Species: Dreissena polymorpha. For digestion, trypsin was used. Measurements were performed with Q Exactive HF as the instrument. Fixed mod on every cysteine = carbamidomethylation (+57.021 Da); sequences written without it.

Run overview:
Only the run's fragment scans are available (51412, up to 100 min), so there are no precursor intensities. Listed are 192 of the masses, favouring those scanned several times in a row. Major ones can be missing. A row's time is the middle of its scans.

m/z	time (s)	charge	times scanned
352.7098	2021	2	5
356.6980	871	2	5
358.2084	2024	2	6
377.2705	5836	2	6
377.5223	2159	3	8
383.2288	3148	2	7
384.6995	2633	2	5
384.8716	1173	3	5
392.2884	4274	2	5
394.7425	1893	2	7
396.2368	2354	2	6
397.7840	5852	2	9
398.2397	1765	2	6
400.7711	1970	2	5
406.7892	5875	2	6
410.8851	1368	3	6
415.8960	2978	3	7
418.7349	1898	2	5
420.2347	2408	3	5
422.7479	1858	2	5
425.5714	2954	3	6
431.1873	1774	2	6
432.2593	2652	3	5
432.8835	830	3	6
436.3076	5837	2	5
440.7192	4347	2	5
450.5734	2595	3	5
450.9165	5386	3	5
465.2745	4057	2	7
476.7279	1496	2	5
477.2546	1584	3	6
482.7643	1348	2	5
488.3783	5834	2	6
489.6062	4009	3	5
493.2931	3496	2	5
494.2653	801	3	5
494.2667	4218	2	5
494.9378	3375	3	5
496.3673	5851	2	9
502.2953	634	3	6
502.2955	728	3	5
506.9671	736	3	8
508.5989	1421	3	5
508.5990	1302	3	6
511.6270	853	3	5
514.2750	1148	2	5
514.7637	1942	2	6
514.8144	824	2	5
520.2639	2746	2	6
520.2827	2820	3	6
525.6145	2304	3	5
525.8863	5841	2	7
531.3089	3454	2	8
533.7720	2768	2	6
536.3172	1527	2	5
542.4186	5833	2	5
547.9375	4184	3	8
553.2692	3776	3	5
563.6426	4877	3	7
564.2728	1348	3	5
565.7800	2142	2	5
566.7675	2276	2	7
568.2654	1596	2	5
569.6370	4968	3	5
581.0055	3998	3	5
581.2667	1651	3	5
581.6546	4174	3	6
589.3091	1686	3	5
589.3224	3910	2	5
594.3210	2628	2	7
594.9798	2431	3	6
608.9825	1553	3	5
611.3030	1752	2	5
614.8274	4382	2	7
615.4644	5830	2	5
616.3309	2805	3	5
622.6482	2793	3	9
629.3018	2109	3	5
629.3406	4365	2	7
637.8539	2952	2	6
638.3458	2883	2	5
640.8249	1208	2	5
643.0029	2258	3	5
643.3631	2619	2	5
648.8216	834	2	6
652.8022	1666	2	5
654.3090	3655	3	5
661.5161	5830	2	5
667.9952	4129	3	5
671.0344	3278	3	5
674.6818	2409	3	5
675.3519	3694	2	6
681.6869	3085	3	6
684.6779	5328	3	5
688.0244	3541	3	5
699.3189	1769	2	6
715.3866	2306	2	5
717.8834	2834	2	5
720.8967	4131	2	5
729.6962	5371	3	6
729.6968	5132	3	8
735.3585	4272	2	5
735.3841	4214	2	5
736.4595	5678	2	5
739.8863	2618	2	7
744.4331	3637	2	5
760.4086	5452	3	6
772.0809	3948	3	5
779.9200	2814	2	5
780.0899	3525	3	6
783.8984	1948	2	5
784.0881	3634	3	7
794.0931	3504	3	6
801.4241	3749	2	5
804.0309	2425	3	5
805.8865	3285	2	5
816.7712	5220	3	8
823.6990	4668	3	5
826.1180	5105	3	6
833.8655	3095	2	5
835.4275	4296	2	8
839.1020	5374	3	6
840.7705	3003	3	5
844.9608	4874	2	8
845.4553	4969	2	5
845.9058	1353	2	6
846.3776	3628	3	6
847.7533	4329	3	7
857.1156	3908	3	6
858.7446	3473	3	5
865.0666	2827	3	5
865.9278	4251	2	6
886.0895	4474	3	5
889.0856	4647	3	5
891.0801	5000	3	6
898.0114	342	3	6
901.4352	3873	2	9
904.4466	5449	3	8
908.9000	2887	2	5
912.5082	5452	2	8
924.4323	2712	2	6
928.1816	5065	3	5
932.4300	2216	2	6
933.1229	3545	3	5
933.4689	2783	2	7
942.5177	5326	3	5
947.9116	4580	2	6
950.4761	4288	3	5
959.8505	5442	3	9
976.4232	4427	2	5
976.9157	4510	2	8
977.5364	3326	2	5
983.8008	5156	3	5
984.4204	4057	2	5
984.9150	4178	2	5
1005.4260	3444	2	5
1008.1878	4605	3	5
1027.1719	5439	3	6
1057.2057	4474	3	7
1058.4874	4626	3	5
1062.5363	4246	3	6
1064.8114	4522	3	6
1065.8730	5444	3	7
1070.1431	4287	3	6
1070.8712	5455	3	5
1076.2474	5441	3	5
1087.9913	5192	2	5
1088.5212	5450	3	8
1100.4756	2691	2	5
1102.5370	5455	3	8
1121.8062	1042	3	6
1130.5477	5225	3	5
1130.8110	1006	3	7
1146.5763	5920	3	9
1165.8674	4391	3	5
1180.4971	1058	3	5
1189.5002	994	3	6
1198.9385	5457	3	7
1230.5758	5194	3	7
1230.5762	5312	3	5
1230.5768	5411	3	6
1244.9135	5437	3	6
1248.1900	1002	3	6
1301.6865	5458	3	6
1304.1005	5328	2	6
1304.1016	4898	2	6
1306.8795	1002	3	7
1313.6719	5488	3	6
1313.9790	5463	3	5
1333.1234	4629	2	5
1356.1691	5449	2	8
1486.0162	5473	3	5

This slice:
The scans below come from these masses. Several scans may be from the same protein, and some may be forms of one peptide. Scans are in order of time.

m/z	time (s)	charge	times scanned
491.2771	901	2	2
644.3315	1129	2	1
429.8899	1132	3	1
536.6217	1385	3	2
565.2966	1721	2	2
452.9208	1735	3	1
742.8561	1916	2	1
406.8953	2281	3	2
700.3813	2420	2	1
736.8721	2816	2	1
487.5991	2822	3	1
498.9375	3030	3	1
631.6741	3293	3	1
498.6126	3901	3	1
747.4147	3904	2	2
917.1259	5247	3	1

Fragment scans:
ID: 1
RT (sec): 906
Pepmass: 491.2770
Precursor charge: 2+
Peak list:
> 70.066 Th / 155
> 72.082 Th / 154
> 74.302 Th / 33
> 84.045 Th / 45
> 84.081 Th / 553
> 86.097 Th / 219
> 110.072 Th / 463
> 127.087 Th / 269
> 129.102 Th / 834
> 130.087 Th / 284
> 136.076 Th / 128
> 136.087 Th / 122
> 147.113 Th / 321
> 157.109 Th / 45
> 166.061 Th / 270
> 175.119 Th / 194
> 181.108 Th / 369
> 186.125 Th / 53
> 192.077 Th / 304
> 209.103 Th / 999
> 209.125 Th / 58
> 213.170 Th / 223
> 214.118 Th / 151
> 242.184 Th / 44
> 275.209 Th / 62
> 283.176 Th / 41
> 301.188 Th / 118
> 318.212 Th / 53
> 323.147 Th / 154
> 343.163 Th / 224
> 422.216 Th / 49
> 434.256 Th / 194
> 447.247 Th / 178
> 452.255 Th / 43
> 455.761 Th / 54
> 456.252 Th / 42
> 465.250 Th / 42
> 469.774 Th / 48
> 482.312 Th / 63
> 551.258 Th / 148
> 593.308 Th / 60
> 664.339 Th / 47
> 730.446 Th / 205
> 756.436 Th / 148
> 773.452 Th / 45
Call: AHNVELK(carb)K
Posterior probability: 0.90
From: Uncharacterized protein (DPMN_034226, A0A9D4M8K8)
Fragment annotation: b2 = 209.10, y1-H2O = 129.10, immonium K-NH3 = 84.08, immonium H = 110.07, a2 = 181.11, y1 = 147.11, y1-NH3 = 130.09, int(NVE) = 343.16, immonium L/I = 86.10, y7-NH3 2+ = 447.25, b3 = 323.15, immonium V = 72.08, int(NV) = 214.12, b5 = 551.26, y2-NH3 = 301.19, y7 2+ = 455.76, int(NV-CO) = 186.13, y2 = 318.21, b4 = 422.22, b6 = 664.34, y6 = 773.45, immonium E-H2O = 84.05

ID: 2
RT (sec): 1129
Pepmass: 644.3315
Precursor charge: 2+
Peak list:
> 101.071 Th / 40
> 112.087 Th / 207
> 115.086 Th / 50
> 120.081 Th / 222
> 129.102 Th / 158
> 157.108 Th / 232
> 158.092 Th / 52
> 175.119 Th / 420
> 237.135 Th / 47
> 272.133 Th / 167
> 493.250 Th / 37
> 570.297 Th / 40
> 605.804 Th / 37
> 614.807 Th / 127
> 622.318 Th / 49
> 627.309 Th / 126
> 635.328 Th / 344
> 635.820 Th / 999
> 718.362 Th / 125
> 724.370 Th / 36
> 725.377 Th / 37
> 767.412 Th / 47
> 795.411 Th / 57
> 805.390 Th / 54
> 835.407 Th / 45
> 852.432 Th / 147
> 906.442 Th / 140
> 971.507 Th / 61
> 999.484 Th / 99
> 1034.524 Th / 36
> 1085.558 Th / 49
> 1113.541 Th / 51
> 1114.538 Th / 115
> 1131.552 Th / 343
Call: RPQTSPGAGFNR
Posterior probability: 0.99
From: Uncharacterized protein (DPMN_034226, A0A9D4M8K8)
Fragment annotation: precursor-NH3 2+ = 635.82, y1 = 175.12, precursor-H2O 2+ = 635.33, y11 = 1131.55, y1-H2O = 157.11, immonium F = 120.08, immonium R-NH3 = 112.09, y2-NH3 = 272.13, b9 = 852.43, y9 = 906.44, y7 = 718.36, y11-NH3 = 1114.54, b8 = 795.41, y8 = 805.39, y1-NH3 = 158.09, b11 = 1113.54, a8 = 767.41, b2-NH3 = 237.14, b9-NH3 = 835.41, immonium Q = 101.07, b5 = 570.30, y4 = 493.25, b7 = 724.37

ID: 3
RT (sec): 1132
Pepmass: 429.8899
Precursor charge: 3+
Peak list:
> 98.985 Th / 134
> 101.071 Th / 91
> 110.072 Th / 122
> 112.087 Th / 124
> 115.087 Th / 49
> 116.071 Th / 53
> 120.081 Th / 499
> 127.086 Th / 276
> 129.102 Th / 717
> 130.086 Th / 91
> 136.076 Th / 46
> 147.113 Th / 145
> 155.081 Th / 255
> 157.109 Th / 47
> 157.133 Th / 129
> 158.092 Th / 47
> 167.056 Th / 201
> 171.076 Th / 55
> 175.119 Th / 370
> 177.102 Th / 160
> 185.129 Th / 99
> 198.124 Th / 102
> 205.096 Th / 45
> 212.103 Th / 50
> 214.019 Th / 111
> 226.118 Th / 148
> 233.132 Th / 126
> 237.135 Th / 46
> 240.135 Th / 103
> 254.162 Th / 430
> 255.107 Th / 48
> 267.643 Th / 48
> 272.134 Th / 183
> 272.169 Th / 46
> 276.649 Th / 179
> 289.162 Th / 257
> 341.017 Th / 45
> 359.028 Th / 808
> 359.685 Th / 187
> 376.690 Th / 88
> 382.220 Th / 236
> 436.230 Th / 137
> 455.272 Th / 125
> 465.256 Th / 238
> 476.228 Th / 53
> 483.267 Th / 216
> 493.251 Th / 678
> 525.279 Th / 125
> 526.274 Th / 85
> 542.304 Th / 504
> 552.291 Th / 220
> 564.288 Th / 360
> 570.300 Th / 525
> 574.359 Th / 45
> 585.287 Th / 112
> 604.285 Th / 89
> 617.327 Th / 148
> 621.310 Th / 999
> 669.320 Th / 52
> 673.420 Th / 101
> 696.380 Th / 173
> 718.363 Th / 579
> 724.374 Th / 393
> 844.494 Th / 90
The same neutral mass as scan 2, at another charge and at about the same time. Shared peaks include that scan's b5, b7, y1, y4 and y7.
Call: RPQTSPGAGFNR
Posterior probability: 0.99
From: Uncharacterized protein (DPMN_034226, A0A9D4M8K8)
Fragment annotation: y6 = 621.31, y4 = 493.25, y7 = 718.36, b5 = 570.30, a5 = 542.30, immonium F = 120.08, b2 = 254.16, b7 = 724.37, y1 = 175.12, y5 = 564.29, int(PG-CO) = 127.09, y2 = 289.16, int(PG) = 155.08, b4-H2O = 465.26, b3 = 382.22, b5-H2O = 552.29, b4 = 483.27, y7 2+ = 359.69, y2-NH3 = 272.13, b5-H2O 2+ = 276.65, a7 = 696.38, int(GF-CO) = 177.10, int(PQ) = 226.12, y3 = 436.23, b4-H2O 2+ = 233.13, a4 = 455.27, immonium R-NH3 = 112.09, int(PQ-CO) = 198.12, immonium Q = 101.07, y6-NH3 = 604.29, y4-NH3 = 476.23, y1-NH3 = 158.09, y1-H2O = 157.11, b2-NH3 = 237.14, int(GF) = 205.10

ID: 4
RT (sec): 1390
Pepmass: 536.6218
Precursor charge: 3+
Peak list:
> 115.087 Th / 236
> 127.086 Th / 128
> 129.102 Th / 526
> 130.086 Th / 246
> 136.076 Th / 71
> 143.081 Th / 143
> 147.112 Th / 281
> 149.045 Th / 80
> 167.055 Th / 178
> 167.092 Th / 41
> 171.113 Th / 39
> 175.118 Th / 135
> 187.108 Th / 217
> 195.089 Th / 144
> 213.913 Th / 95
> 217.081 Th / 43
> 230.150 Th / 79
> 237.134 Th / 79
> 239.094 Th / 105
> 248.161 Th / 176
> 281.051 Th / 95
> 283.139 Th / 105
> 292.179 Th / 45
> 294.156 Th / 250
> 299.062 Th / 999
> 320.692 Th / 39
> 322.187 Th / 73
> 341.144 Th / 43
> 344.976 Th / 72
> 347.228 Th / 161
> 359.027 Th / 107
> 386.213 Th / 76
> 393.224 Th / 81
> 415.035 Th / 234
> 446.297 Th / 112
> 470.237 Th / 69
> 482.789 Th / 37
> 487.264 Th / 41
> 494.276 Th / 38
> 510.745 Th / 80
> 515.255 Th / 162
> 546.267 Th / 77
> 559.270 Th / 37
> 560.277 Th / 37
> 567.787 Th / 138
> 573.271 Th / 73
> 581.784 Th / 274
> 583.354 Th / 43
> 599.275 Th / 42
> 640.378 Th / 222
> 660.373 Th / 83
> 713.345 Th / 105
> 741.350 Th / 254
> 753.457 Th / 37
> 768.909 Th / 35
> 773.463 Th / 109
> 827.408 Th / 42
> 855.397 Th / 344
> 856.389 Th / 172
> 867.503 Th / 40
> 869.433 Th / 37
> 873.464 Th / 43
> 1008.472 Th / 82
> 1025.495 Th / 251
Call: not identified

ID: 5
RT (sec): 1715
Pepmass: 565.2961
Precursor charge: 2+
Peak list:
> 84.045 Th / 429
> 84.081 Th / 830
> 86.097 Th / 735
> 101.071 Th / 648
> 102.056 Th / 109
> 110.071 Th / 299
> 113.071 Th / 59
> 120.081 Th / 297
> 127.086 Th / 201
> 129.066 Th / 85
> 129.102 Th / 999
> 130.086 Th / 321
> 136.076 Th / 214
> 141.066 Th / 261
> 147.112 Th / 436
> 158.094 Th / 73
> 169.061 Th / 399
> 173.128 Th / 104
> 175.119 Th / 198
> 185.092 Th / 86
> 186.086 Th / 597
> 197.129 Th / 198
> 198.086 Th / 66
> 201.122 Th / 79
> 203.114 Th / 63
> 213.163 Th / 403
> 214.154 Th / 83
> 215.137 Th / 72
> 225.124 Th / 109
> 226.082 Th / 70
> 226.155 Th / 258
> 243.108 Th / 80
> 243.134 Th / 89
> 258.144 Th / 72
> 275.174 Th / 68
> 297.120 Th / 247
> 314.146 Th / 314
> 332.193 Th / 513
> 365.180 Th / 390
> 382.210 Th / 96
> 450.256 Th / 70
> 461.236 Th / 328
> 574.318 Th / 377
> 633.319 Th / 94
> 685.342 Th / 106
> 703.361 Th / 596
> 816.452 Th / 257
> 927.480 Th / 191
Call: ANQIEIEGQK
Posterior probability: 0.99
From: Uncharacterized protein (DPMN_034226, A0A9D4M8K8)
Fragment annotation: y1-H2O = 129.10, immonium K-NH3 = 84.08, immonium L/I = 86.10, immonium Q = 101.07, b2 = 186.09, y6 = 703.36, y3 = 332.19, y1 = 147.11, immonium E-H2O = 84.05, b2-NH3 = 169.06, y5 = 574.32, y4 = 461.24, y1-NH3 = 130.09, b3 = 314.15, y7 = 816.45, b3-NH3 = 297.12, y8-NH3 = 927.48, int(IE-H2O) = 225.12, immonium E = 102.06, y6-H2O = 685.34, int(IE) = 243.13, int(NQ) = 243.11, a2 = 158.09, y2-NH3 = 258.14, int(IE-CO) = 215.14, y2 = 275.17

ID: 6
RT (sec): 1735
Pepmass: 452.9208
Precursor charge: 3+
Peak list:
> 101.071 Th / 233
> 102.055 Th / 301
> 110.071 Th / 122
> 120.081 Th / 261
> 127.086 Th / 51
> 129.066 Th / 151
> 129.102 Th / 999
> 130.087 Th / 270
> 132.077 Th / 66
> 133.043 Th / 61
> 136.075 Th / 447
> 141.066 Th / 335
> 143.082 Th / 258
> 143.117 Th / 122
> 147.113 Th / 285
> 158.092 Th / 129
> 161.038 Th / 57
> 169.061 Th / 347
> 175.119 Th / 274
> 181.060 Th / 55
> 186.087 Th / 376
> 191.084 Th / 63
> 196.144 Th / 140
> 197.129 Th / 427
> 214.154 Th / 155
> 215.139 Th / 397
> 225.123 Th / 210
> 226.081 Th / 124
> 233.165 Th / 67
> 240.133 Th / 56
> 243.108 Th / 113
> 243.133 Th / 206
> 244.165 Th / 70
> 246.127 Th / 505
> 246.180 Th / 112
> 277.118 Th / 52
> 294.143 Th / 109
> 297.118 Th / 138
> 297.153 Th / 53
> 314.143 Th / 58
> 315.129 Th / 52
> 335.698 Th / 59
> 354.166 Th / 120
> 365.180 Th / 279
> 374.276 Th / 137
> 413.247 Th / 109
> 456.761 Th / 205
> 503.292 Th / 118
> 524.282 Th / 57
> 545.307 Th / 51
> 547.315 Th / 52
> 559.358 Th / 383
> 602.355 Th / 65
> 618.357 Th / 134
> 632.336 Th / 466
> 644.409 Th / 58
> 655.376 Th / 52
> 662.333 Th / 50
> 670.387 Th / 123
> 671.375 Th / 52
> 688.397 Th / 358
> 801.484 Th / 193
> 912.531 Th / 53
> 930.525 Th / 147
Against scan 5, the neutral mass is about 227.16 Da heavier. Shared peaks include scan 5's b2, b3 and y1. Shifted by that mass: that scan's y3 to 559.36 (y5 here), y4 to 688.40 (y6 here), y5 to 801.48 (y7 here), y6 to 930.53 (y8 here).
Call: ANQIEIEGQKVK
Posterior probability: 0.99
From: Uncharacterized protein (DPMN_034226, A0A9D4M8K8)
Fragment annotation: y1-H2O = 129.10, y5 = 559.36, b2 = 186.09, y6 = 688.40, b2-NH3 = 169.06, immonium E = 102.06, y1 = 147.11, y1-NH3 = 130.09, immonium Q = 101.07, y8-H2O 2+ = 456.76, y7 = 801.48, y8 = 930.53, b3-NH3 = 297.12, y3 = 374.28, a2 = 158.09, y6-H2O = 670.39, y2 = 246.18, y6-H2O 2+ = 335.70, b3 = 314.14, int(EGQ) = 315.13, y6-NH3 = 671.38

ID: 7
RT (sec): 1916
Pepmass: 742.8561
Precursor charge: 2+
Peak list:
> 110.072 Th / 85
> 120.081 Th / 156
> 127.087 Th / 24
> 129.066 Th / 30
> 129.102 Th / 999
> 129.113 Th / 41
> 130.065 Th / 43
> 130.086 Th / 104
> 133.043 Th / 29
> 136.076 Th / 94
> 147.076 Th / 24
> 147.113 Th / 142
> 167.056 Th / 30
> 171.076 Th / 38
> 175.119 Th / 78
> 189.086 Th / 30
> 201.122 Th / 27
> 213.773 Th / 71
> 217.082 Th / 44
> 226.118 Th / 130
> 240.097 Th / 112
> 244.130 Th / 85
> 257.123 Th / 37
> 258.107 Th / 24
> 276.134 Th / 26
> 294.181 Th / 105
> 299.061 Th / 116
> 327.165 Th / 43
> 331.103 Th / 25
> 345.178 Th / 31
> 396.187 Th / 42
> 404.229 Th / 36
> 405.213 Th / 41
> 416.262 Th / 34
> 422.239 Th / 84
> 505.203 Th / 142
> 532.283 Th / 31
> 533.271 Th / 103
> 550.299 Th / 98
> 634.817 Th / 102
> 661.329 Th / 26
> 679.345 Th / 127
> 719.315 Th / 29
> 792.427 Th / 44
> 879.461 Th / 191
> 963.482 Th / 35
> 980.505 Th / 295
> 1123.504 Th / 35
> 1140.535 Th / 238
Call: TDKCTSLEQQFK
Posterior probability: 0.99
From: EF-hand domain-containing protein (DPMN_061345, A0A9D4HJ55)
Fragment annotation: y1-H2O = 129.10, y8 = 980.51, y9 = 1140.54, y7 = 879.46, immonium F = 120.08, b4 = 505.20, y1 = 147.11, y5 = 679.35, int(EQ-H2O) = 240.10, y2 = 294.18, y1-NH3 = 130.09, y4-NH3 = 533.27, y10 2+ = 634.82, y4 = 550.30, int(DK) = 244.13, y3 = 422.24, y6 = 792.43, b2 = 217.08, b3-H2O = 327.17, y3-NH3 = 405.21, int(QQ) = 257.12, y3-H2O = 404.23, y8-NH3 = 963.48, y9-NH3 = 1123.50, b3 = 345.18, a2 = 189.09, immonium C(cam) = 133.04, int(SL) = 201.12, int(QF) = 276.13, y5-H2O = 661.33, int(EQ) = 258.11

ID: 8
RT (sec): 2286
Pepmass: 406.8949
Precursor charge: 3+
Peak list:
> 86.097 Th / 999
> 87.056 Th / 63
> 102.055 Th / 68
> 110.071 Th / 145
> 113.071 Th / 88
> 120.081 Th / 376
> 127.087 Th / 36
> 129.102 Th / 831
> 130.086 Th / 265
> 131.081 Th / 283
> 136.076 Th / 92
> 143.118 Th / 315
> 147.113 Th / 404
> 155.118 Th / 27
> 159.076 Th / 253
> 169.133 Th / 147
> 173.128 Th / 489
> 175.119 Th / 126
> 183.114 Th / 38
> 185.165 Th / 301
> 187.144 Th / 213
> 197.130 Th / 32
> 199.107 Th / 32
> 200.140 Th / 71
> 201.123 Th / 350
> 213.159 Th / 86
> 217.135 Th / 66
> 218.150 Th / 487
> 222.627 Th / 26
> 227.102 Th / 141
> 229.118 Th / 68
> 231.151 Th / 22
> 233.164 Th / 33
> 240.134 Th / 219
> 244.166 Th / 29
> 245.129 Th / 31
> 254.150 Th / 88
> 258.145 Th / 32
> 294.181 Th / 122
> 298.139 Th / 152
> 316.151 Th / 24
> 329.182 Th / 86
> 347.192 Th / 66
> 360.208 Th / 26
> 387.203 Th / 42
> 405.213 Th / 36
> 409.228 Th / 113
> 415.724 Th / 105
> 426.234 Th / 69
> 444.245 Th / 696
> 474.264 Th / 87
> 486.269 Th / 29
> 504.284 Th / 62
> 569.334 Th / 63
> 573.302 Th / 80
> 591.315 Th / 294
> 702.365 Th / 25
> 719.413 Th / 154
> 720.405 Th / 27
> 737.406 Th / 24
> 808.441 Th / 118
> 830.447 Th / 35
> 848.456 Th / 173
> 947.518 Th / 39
Call: ASLVEKFPEAK
Posterior probability: 0.99
From: Uncharacterized protein (DPMN_034226, A0A9D4M8K8)
Fragment annotation: immonium L/I = 86.10, y1-H2O = 129.10, y4 = 444.25, y2 = 218.15, y1 = 147.11, immonium F = 120.08, y2-NH3 = 201.12, int(LV-CO) = 185.17, y5 = 591.32, a2 = 131.08, y1-NH3 = 130.09, b2 = 159.08, int(EK-H2O) = 240.13, y7 = 848.46, y6 = 719.41, int(PEA) = 298.14, int(PE) = 227.10, y7-H2O 2+ = 415.72, b3-H2O = 254.15, y8 2+ = 474.26, int(LV) = 213.16, y3-H2O = 329.18, y5-H2O = 573.30, y2-H2O = 200.14, y4-H2O = 426.23, immonium E = 102.06, int(VE) = 229.12, int(FP-CO) = 217.14, y3 = 347.19, int(VEKF) = 504.28, int(EKF-H2O) = 387.20, y8 = 947.52, int(EKF) = 405.21, y7-H2O = 830.45, int(PE-CO) = 199.11, int(EK) = 258.15, int(FP) = 245.13, a3 = 244.17, y6 2+ = 360.21, y4 2+ = 222.63

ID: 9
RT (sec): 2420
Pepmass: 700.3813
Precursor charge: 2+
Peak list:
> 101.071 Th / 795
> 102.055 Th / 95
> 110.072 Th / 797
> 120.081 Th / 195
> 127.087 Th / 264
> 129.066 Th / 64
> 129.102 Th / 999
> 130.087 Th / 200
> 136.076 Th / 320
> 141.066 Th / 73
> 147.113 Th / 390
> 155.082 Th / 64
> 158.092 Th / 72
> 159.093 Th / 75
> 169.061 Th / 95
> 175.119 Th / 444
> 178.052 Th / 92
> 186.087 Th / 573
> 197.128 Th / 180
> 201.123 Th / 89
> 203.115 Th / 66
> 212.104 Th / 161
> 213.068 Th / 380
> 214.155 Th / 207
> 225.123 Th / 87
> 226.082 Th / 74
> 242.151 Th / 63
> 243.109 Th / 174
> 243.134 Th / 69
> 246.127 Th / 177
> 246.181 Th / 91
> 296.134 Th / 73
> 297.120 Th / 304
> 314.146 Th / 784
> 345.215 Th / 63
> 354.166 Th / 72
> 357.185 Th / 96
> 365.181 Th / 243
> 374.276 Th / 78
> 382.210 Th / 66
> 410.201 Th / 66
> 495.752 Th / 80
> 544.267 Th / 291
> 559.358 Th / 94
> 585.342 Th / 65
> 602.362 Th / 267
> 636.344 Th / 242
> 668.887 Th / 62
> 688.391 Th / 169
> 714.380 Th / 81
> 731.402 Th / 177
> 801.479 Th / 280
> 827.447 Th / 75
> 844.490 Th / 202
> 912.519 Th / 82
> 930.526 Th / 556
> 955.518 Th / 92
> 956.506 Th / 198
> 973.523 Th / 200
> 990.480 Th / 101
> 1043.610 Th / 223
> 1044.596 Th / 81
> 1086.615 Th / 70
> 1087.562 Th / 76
Relative to scan 6, this peptide measures about 43.01 Da heavier. The peaks in common include that scan's b2, b3, y1 and y2. Moved by the same mass: scan 6's y5 to 602.36, y6 to 731.40, y7 to 844.49, y8 to 973.52.
Call: ANQIEIEGQK(carb)VK
Posterior probability: 0.60
From: Uncharacterized protein (DPMN_034226, A0A9D4M8K8), if the peptide is right
Fragment annotation: y1-H2O = 129.10, immonium Q = 101.07, b3 = 314.15, b2 = 186.09, y1 = 147.11, b3-NH3 = 297.12, y5 = 602.36, y7 = 844.49, y1-NH3 = 130.09, y8 = 973.52, y8-NH3 = 956.51, y6 = 731.40, int(GQK(carb)) = 357.19, b2-NH3 = 169.06, immonium E = 102.06, y8-H2O = 955.52, y2 = 246.18, y6-NH3 = 714.38, b3-H2O = 296.13, a2 = 158.09, y9 = 1086.62, b4-NH3 = 410.20

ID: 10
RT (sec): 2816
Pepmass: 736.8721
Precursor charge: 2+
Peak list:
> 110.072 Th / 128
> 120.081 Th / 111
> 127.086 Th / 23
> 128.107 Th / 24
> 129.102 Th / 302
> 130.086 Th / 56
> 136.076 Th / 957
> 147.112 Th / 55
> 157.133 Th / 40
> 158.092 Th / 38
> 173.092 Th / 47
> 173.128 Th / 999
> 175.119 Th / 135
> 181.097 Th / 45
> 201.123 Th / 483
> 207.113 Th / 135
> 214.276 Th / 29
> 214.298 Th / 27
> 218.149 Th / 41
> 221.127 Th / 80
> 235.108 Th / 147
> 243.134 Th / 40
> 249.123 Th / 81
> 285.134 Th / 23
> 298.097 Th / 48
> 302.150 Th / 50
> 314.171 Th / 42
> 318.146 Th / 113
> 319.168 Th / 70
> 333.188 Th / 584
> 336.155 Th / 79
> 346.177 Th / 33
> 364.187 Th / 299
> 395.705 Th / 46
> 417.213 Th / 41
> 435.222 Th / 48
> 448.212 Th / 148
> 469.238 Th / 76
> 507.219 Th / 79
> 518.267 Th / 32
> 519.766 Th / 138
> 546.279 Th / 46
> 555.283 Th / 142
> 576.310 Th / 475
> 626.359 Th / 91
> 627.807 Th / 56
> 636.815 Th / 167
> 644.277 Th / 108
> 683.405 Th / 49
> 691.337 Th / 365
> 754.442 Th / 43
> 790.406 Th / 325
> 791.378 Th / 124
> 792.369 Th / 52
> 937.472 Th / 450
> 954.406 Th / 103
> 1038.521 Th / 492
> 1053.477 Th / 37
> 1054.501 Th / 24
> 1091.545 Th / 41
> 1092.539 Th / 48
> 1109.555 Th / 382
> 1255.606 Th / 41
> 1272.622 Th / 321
Call: SIYATFVDKDTGR
Posterior probability: 0.99
From: Uncharacterized protein (DPMN_034226, A0A9D4M8K8)
Fragment annotation: a2 = 173.13, immonium Y = 136.08, y3 = 333.19, y9 = 1038.52, b2 = 201.12, y5 = 576.31, y8 = 937.47, y10 = 1109.56, y6 = 691.34, y7 = 790.41, y11 = 1272.62, b3 = 364.19, y11 2+ = 636.82, y4 = 448.21, int(YA) = 235.11, y10 2+ = 555.28, y9 2+ = 519.77, y1 = 175.12, int(YA-CO) = 207.11, int(YAT-H2O) = 318.15, immonium F = 120.08, int(TF) = 249.12, int(TF-CO) = 221.13, int(YAT) = 336.16, y8 2+ = 469.24, y11-H2O 2+ = 627.81, y10-NH3 = 1092.54, b4 = 435.22, int(AT) = 173.09, y7 2+ = 395.71, y10-H2O 2+ = 546.28, y10-H2O = 1091.55, y11-NH3 = 1255.61, b4-H2O = 417.21, y1-NH3 = 158.09, b5-H2O = 518.27

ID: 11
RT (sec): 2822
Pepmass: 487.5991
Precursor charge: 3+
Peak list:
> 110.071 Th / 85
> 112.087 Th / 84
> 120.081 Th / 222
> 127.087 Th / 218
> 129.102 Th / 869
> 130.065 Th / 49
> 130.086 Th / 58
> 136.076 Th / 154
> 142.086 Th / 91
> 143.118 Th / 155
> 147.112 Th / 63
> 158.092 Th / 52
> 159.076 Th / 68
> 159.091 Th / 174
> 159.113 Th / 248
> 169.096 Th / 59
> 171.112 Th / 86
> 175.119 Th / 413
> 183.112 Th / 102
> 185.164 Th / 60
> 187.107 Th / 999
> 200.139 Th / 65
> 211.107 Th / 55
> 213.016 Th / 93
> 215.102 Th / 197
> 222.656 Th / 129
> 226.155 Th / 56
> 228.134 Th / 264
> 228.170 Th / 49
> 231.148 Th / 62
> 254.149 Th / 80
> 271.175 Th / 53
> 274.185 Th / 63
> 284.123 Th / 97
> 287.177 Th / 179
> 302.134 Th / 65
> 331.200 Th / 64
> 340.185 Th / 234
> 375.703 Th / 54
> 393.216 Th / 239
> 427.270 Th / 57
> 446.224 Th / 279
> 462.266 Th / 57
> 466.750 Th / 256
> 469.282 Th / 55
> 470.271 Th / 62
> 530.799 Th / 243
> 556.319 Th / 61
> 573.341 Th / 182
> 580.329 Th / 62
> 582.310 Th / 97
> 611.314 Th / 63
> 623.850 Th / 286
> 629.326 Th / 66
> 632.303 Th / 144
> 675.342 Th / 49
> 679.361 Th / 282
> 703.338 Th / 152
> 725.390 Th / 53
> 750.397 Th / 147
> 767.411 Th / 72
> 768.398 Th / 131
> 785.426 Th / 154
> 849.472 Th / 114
Call: DVSVKFPDELRR
Posterior probability: 0.99
From: Uncharacterized protein (DPMN_034226, A0A9D4M8K8)
Fragment annotation: a2 = 187.11, y1 = 175.12, y10 2+ = 623.85, y7 2+ = 466.75, y8 2+ = 530.80, y6 2+ = 393.22, immonium F = 120.08, b2 = 215.10, y4 = 573.34, y4 2+ = 287.18, y6 = 785.43, y6-NH3 = 768.40, y3 2+ = 222.66, b3-H2O = 284.12, immonium R-NH3 = 112.09, y6-H2O = 767.41, b3 = 302.13, int(PDELR) = 611.31, y9 2+ = 580.33, y4-NH3 = 556.32, y1-NH3 = 158.09, int(VK) = 228.17

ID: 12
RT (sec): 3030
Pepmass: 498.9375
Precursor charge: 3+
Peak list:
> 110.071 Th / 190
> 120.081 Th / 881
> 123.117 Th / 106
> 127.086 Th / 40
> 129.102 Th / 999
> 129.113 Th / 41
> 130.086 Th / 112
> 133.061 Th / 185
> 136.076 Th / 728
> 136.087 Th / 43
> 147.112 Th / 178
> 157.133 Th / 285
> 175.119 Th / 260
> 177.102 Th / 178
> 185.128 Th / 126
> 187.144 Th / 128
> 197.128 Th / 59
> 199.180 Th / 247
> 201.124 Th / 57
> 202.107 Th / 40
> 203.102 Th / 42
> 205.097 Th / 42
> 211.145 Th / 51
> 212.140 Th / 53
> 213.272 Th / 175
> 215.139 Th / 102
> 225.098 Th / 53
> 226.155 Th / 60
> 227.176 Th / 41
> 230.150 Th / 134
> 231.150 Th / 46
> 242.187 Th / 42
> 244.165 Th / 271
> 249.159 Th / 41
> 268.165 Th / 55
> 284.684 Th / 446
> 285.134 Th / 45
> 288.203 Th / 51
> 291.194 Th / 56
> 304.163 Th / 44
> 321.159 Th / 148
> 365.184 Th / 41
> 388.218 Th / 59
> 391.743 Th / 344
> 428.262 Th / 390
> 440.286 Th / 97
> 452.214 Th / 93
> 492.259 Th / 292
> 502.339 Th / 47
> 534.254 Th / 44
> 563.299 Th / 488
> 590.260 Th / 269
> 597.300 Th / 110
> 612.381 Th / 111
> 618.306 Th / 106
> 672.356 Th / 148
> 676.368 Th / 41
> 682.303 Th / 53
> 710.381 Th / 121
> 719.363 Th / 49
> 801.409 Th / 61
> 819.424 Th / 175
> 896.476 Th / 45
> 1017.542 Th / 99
Call: ALTKEEFLAGM(ox)LR
Posterior probability: 0.99
From: EF-hand domain-containing protein (DPMN_061345, A0A9D4HJ55)
Fragment annotation: immonium F = 120.08, y5 = 563.30, y4-CH4SO = 428.26, y4 = 492.26, a2 = 157.13, y1 = 175.12, b7 = 819.42, b6 = 672.36, b2 = 185.13, y6-CH4SO = 612.38, y9-CH4SO = 1017.54, b7-H2O = 801.41, b3-H2O = 268.17, y2 = 288.20, int(KEEF) = 534.25, immonium R = 129.11

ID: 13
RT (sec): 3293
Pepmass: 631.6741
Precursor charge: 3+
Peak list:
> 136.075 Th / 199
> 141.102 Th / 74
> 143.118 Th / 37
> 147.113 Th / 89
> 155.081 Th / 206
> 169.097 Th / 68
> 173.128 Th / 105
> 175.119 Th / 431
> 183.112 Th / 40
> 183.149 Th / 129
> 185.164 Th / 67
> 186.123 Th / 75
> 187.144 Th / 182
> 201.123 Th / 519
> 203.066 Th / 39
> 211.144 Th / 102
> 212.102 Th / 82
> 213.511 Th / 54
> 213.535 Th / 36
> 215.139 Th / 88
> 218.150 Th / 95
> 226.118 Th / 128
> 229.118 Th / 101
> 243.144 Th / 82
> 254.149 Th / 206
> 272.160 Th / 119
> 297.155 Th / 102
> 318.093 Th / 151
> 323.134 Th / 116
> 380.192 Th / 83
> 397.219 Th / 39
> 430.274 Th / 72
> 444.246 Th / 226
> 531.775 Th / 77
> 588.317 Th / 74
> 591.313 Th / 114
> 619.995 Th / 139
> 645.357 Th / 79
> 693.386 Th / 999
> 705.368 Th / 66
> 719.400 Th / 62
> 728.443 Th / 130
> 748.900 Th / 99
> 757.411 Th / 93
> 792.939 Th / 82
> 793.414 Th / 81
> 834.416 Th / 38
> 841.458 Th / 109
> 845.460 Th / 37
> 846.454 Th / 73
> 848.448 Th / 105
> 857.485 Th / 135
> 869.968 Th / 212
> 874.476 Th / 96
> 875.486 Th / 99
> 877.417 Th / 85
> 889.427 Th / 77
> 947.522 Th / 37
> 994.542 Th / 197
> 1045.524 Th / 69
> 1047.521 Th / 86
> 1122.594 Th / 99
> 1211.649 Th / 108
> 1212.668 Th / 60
Call: GPGPAQPLLGVGFQRGGD(me)R
Posterior probability: 0.20
Other candidates: GPGPAQPLLGVGFQR(me)GGDR (prob. 0.20)
From: Uncharacterized protein (DPMN_034226, A0A9D4M8K8), if the peptide is right
Fragment annotation, taking the likeliest candidate: y13 2+ = 693.39, y1 = 175.12, y17 2+ = 869.97, b2 = 155.08, int(GPA) = 226.12, y16 2+ = 841.46, int(PAQ) = 297.16, y14-NH3 2+ = 748.90, y14 2+ = 757.41, b5 = 380.19, b3 = 212.10, y15 2+ = 792.94, y8-NH3 = 889.43, y10 2+ = 531.78, y11 2+ = 588.32, y10-NH3 = 1045.52

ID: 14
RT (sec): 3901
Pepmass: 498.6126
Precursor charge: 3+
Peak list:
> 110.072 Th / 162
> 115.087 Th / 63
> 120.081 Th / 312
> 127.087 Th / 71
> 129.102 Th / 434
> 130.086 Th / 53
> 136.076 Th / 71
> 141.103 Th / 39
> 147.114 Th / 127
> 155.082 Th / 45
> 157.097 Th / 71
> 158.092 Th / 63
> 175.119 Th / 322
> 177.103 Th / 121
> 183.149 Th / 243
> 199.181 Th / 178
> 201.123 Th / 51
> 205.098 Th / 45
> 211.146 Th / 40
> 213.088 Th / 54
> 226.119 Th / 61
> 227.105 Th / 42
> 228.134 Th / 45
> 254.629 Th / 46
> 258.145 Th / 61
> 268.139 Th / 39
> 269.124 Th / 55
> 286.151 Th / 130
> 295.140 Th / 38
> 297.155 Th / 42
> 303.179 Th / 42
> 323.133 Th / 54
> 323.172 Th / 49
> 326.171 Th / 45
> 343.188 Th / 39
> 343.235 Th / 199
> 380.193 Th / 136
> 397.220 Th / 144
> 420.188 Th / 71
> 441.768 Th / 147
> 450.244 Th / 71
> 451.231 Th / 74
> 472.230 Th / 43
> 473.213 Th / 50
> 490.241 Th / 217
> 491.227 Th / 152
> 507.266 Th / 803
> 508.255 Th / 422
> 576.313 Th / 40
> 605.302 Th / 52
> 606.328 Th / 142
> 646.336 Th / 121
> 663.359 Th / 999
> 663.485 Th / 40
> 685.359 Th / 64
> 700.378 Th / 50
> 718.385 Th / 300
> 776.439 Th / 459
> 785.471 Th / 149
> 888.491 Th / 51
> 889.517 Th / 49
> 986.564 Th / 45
Call: GPGPAQPLLGVGFQR
Posterior probability: 0.99
From: Uncharacterized protein (DPMN_034226, A0A9D4M8K8)
Fragment annotation: y6 = 663.36, y4 = 507.27, y7 = 776.44, int(GV-CO) = 129.10, b6 = 508.26, y1 = 175.12, immonium F = 120.08, b8 = 718.39, int(PL-CO) = 183.15, b6-H2O = 490.24, b6-NH3 = 491.23, y5 = 606.33, b5 = 380.19, y2-NH3 = 286.15, y6-NH3 = 646.34, int(GF-CO) = 177.10, int(PGPAQ) = 451.23, a2 = 127.09, int(GV) = 157.10, y3 = 450.24, y1-NH3 = 158.09, int(QP) = 226.12, b7 = 605.30, b10 = 888.49, b8-H2O = 700.38, y8 = 889.52, int(PGPA) = 323.17, b2 = 155.08, int(GF) = 205.10, y9 = 986.56, y2 = 303.18, int(PAQ) = 297.16, int(PL) = 211.15

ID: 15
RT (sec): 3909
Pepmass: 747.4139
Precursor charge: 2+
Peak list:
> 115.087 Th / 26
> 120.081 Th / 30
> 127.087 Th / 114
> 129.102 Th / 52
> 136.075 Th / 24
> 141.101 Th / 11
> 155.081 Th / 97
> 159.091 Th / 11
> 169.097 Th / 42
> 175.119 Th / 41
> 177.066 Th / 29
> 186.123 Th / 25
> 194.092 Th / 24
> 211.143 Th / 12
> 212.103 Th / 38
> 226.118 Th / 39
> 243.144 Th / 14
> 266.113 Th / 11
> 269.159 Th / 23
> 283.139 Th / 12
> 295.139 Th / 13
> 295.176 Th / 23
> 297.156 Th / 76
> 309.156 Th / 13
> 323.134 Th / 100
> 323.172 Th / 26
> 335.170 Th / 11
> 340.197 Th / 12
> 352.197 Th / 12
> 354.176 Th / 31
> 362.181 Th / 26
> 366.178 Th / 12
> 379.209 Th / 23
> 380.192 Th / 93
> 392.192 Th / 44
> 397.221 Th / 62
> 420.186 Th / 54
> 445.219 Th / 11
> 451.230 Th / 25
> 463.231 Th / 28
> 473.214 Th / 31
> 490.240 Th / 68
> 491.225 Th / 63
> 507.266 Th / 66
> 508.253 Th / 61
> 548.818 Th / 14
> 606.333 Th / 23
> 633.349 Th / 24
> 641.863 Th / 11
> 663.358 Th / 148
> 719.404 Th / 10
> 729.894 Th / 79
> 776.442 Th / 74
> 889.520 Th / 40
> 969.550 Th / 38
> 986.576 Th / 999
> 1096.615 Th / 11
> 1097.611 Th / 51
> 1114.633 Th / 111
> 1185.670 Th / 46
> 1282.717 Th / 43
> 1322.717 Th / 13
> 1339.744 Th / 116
Same neutral mass as scan 14, at another charge and at about the same time. Shared peaks include that scan's b6, y1, y4, y5, y6, y7, y8 and y9.
Call: GPGPAQPLLGVGFQR
Posterior probability: 0.99
From: Uncharacterized protein (DPMN_034226, A0A9D4M8K8)
Fragment annotation: y9 = 986.58, y6 = 663.36, y13 = 1339.74, a2 = 127.09, y10 = 1114.63, b2 = 155.08, b5 = 380.19, int(PAQ) = 297.16, y7 = 776.44, b6-H2O = 490.24, y4 = 507.27, b6-NH3 = 491.23, b6 = 508.25, y10-NH3 = 1097.61, y11 = 1185.67, y12 = 1282.72, int(PA) = 169.10, y1 = 175.12, y8 = 889.52, int(QP) = 226.12, b11-H2O = 969.55, b3 = 212.10, int(GPAQ) = 354.18, immonium F = 120.08, b5-H2O = 362.18, int(PGPA) = 323.17, int(PGPAQ) = 451.23, b3-H2O = 194.09, y12-NH3 2+ = 633.35, y5 = 606.33, y13-NH3 = 1322.72, b4 = 309.16, int(PL) = 211.14, a5 = 352.20, y12 2+ = 641.86, int(PA-CO) = 141.10

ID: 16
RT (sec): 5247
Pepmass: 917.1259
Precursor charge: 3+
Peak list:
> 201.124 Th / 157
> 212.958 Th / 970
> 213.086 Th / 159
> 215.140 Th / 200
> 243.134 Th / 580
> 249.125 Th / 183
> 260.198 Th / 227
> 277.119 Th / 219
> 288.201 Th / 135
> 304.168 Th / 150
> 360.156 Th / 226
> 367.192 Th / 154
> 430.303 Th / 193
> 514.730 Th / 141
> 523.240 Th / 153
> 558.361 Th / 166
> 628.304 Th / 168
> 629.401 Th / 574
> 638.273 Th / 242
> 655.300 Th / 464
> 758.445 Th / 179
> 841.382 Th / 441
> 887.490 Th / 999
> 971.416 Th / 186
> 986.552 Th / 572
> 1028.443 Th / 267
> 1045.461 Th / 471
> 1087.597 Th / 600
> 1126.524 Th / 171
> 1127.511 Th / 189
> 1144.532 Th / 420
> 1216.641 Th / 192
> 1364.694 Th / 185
Call: QHNFQWFGVLEFETVEEAQAVLK
Posterior probability: 0.99
From: Uncharacterized protein (DPMN_034226, A0A9D4M8K8)
Fragment annotation: y8 = 887.49, y10 = 1087.60, int(LE) = 243.13, y6 = 629.40, y9 = 986.55, b8 = 1045.46, b5 = 655.30, b6 = 841.38, b9 = 1144.53, b8-NH3 = 1028.44, b5-NH3 = 638.27, y2 = 260.20, int(EF) = 277.12, int(LE-CO) = 215.14, y4 = 430.30, y11 = 1216.64, b9-NH3 = 1127.51, b7-NH3 = 971.42, int(EF-CO) = 249.13, y7 = 758.45, b9-H2O = 1126.52, y5 = 558.36, int(TV) = 201.12, b8 2+ = 523.24, int(FGV) = 304.17, b8-NH3 2+ = 514.73

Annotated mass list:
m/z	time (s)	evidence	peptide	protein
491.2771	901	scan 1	AHNVELK(carb)K	Uncharacterized protein (A0A9D4M8K8)
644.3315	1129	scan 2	RPQTSPGAGFNR	Uncharacterized protein (A0A9D4M8K8)
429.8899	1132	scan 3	RPQTSPGAGFNR	Uncharacterized protein (A0A9D4M8K8)
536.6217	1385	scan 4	unlabelled	-
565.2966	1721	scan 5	ANQIEIEGQK	Uncharacterized protein (A0A9D4M8K8)
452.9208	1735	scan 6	ANQIEIEGQKVK	Uncharacterized protein (A0A9D4M8K8)
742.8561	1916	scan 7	TDKCTSLEQQFK	EF-hand domain-containing protein (A0A9D4HJ55)
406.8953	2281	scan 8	ASLVEKFPEAK	Uncharacterized protein (A0A9D4M8K8)
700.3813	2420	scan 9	ANQIEIEGQK(carb)VK (uncertain)	Uncharacterized protein (A0A9D4M8K8), if the peptide is right
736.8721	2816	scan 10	SIYATFVDKDTGR	Uncharacterized protein (A0A9D4M8K8)
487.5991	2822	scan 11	DVSVKFPDELRR	Uncharacterized protein (A0A9D4M8K8)
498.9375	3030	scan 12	ALTKEEFLAGM(ox)LR	EF-hand domain-containing protein (A0A9D4HJ55)
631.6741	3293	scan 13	GPGPAQPLLGVGFQRGGD(me)R (only a guess)	Uncharacterized protein (A0A9D4M8K8), if the peptide is right
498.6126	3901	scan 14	GPGPAQPLLGVGFQR	Uncharacterized protein (A0A9D4M8K8)
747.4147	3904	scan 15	GPGPAQPLLGVGFQR	Uncharacterized protein (A0A9D4M8K8)
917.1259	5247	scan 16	QHNFQWFGVLEFETVEEAQAVLK	Uncharacterized protein (A0A9D4M8K8)

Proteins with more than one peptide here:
- Scans 1, 2, 3, 5, 6, 8, 10, 11, 14, 15 and 16: 9 peptides of Uncharacterized protein (DPMN_034226, A0A9D4M8K8). These scans cover residues 83-94, 101-108, 124-147, 153-175, 177-188 and 214-240 of its 341 residues. Scans 9 and 13 may belong here too.
- Scans 7 and 12: 2 peptides of EF-hand domain-containing protein (DPMN_061345, A0A9D4HJ55). These scans cover residues 60-84 of its 149 residues.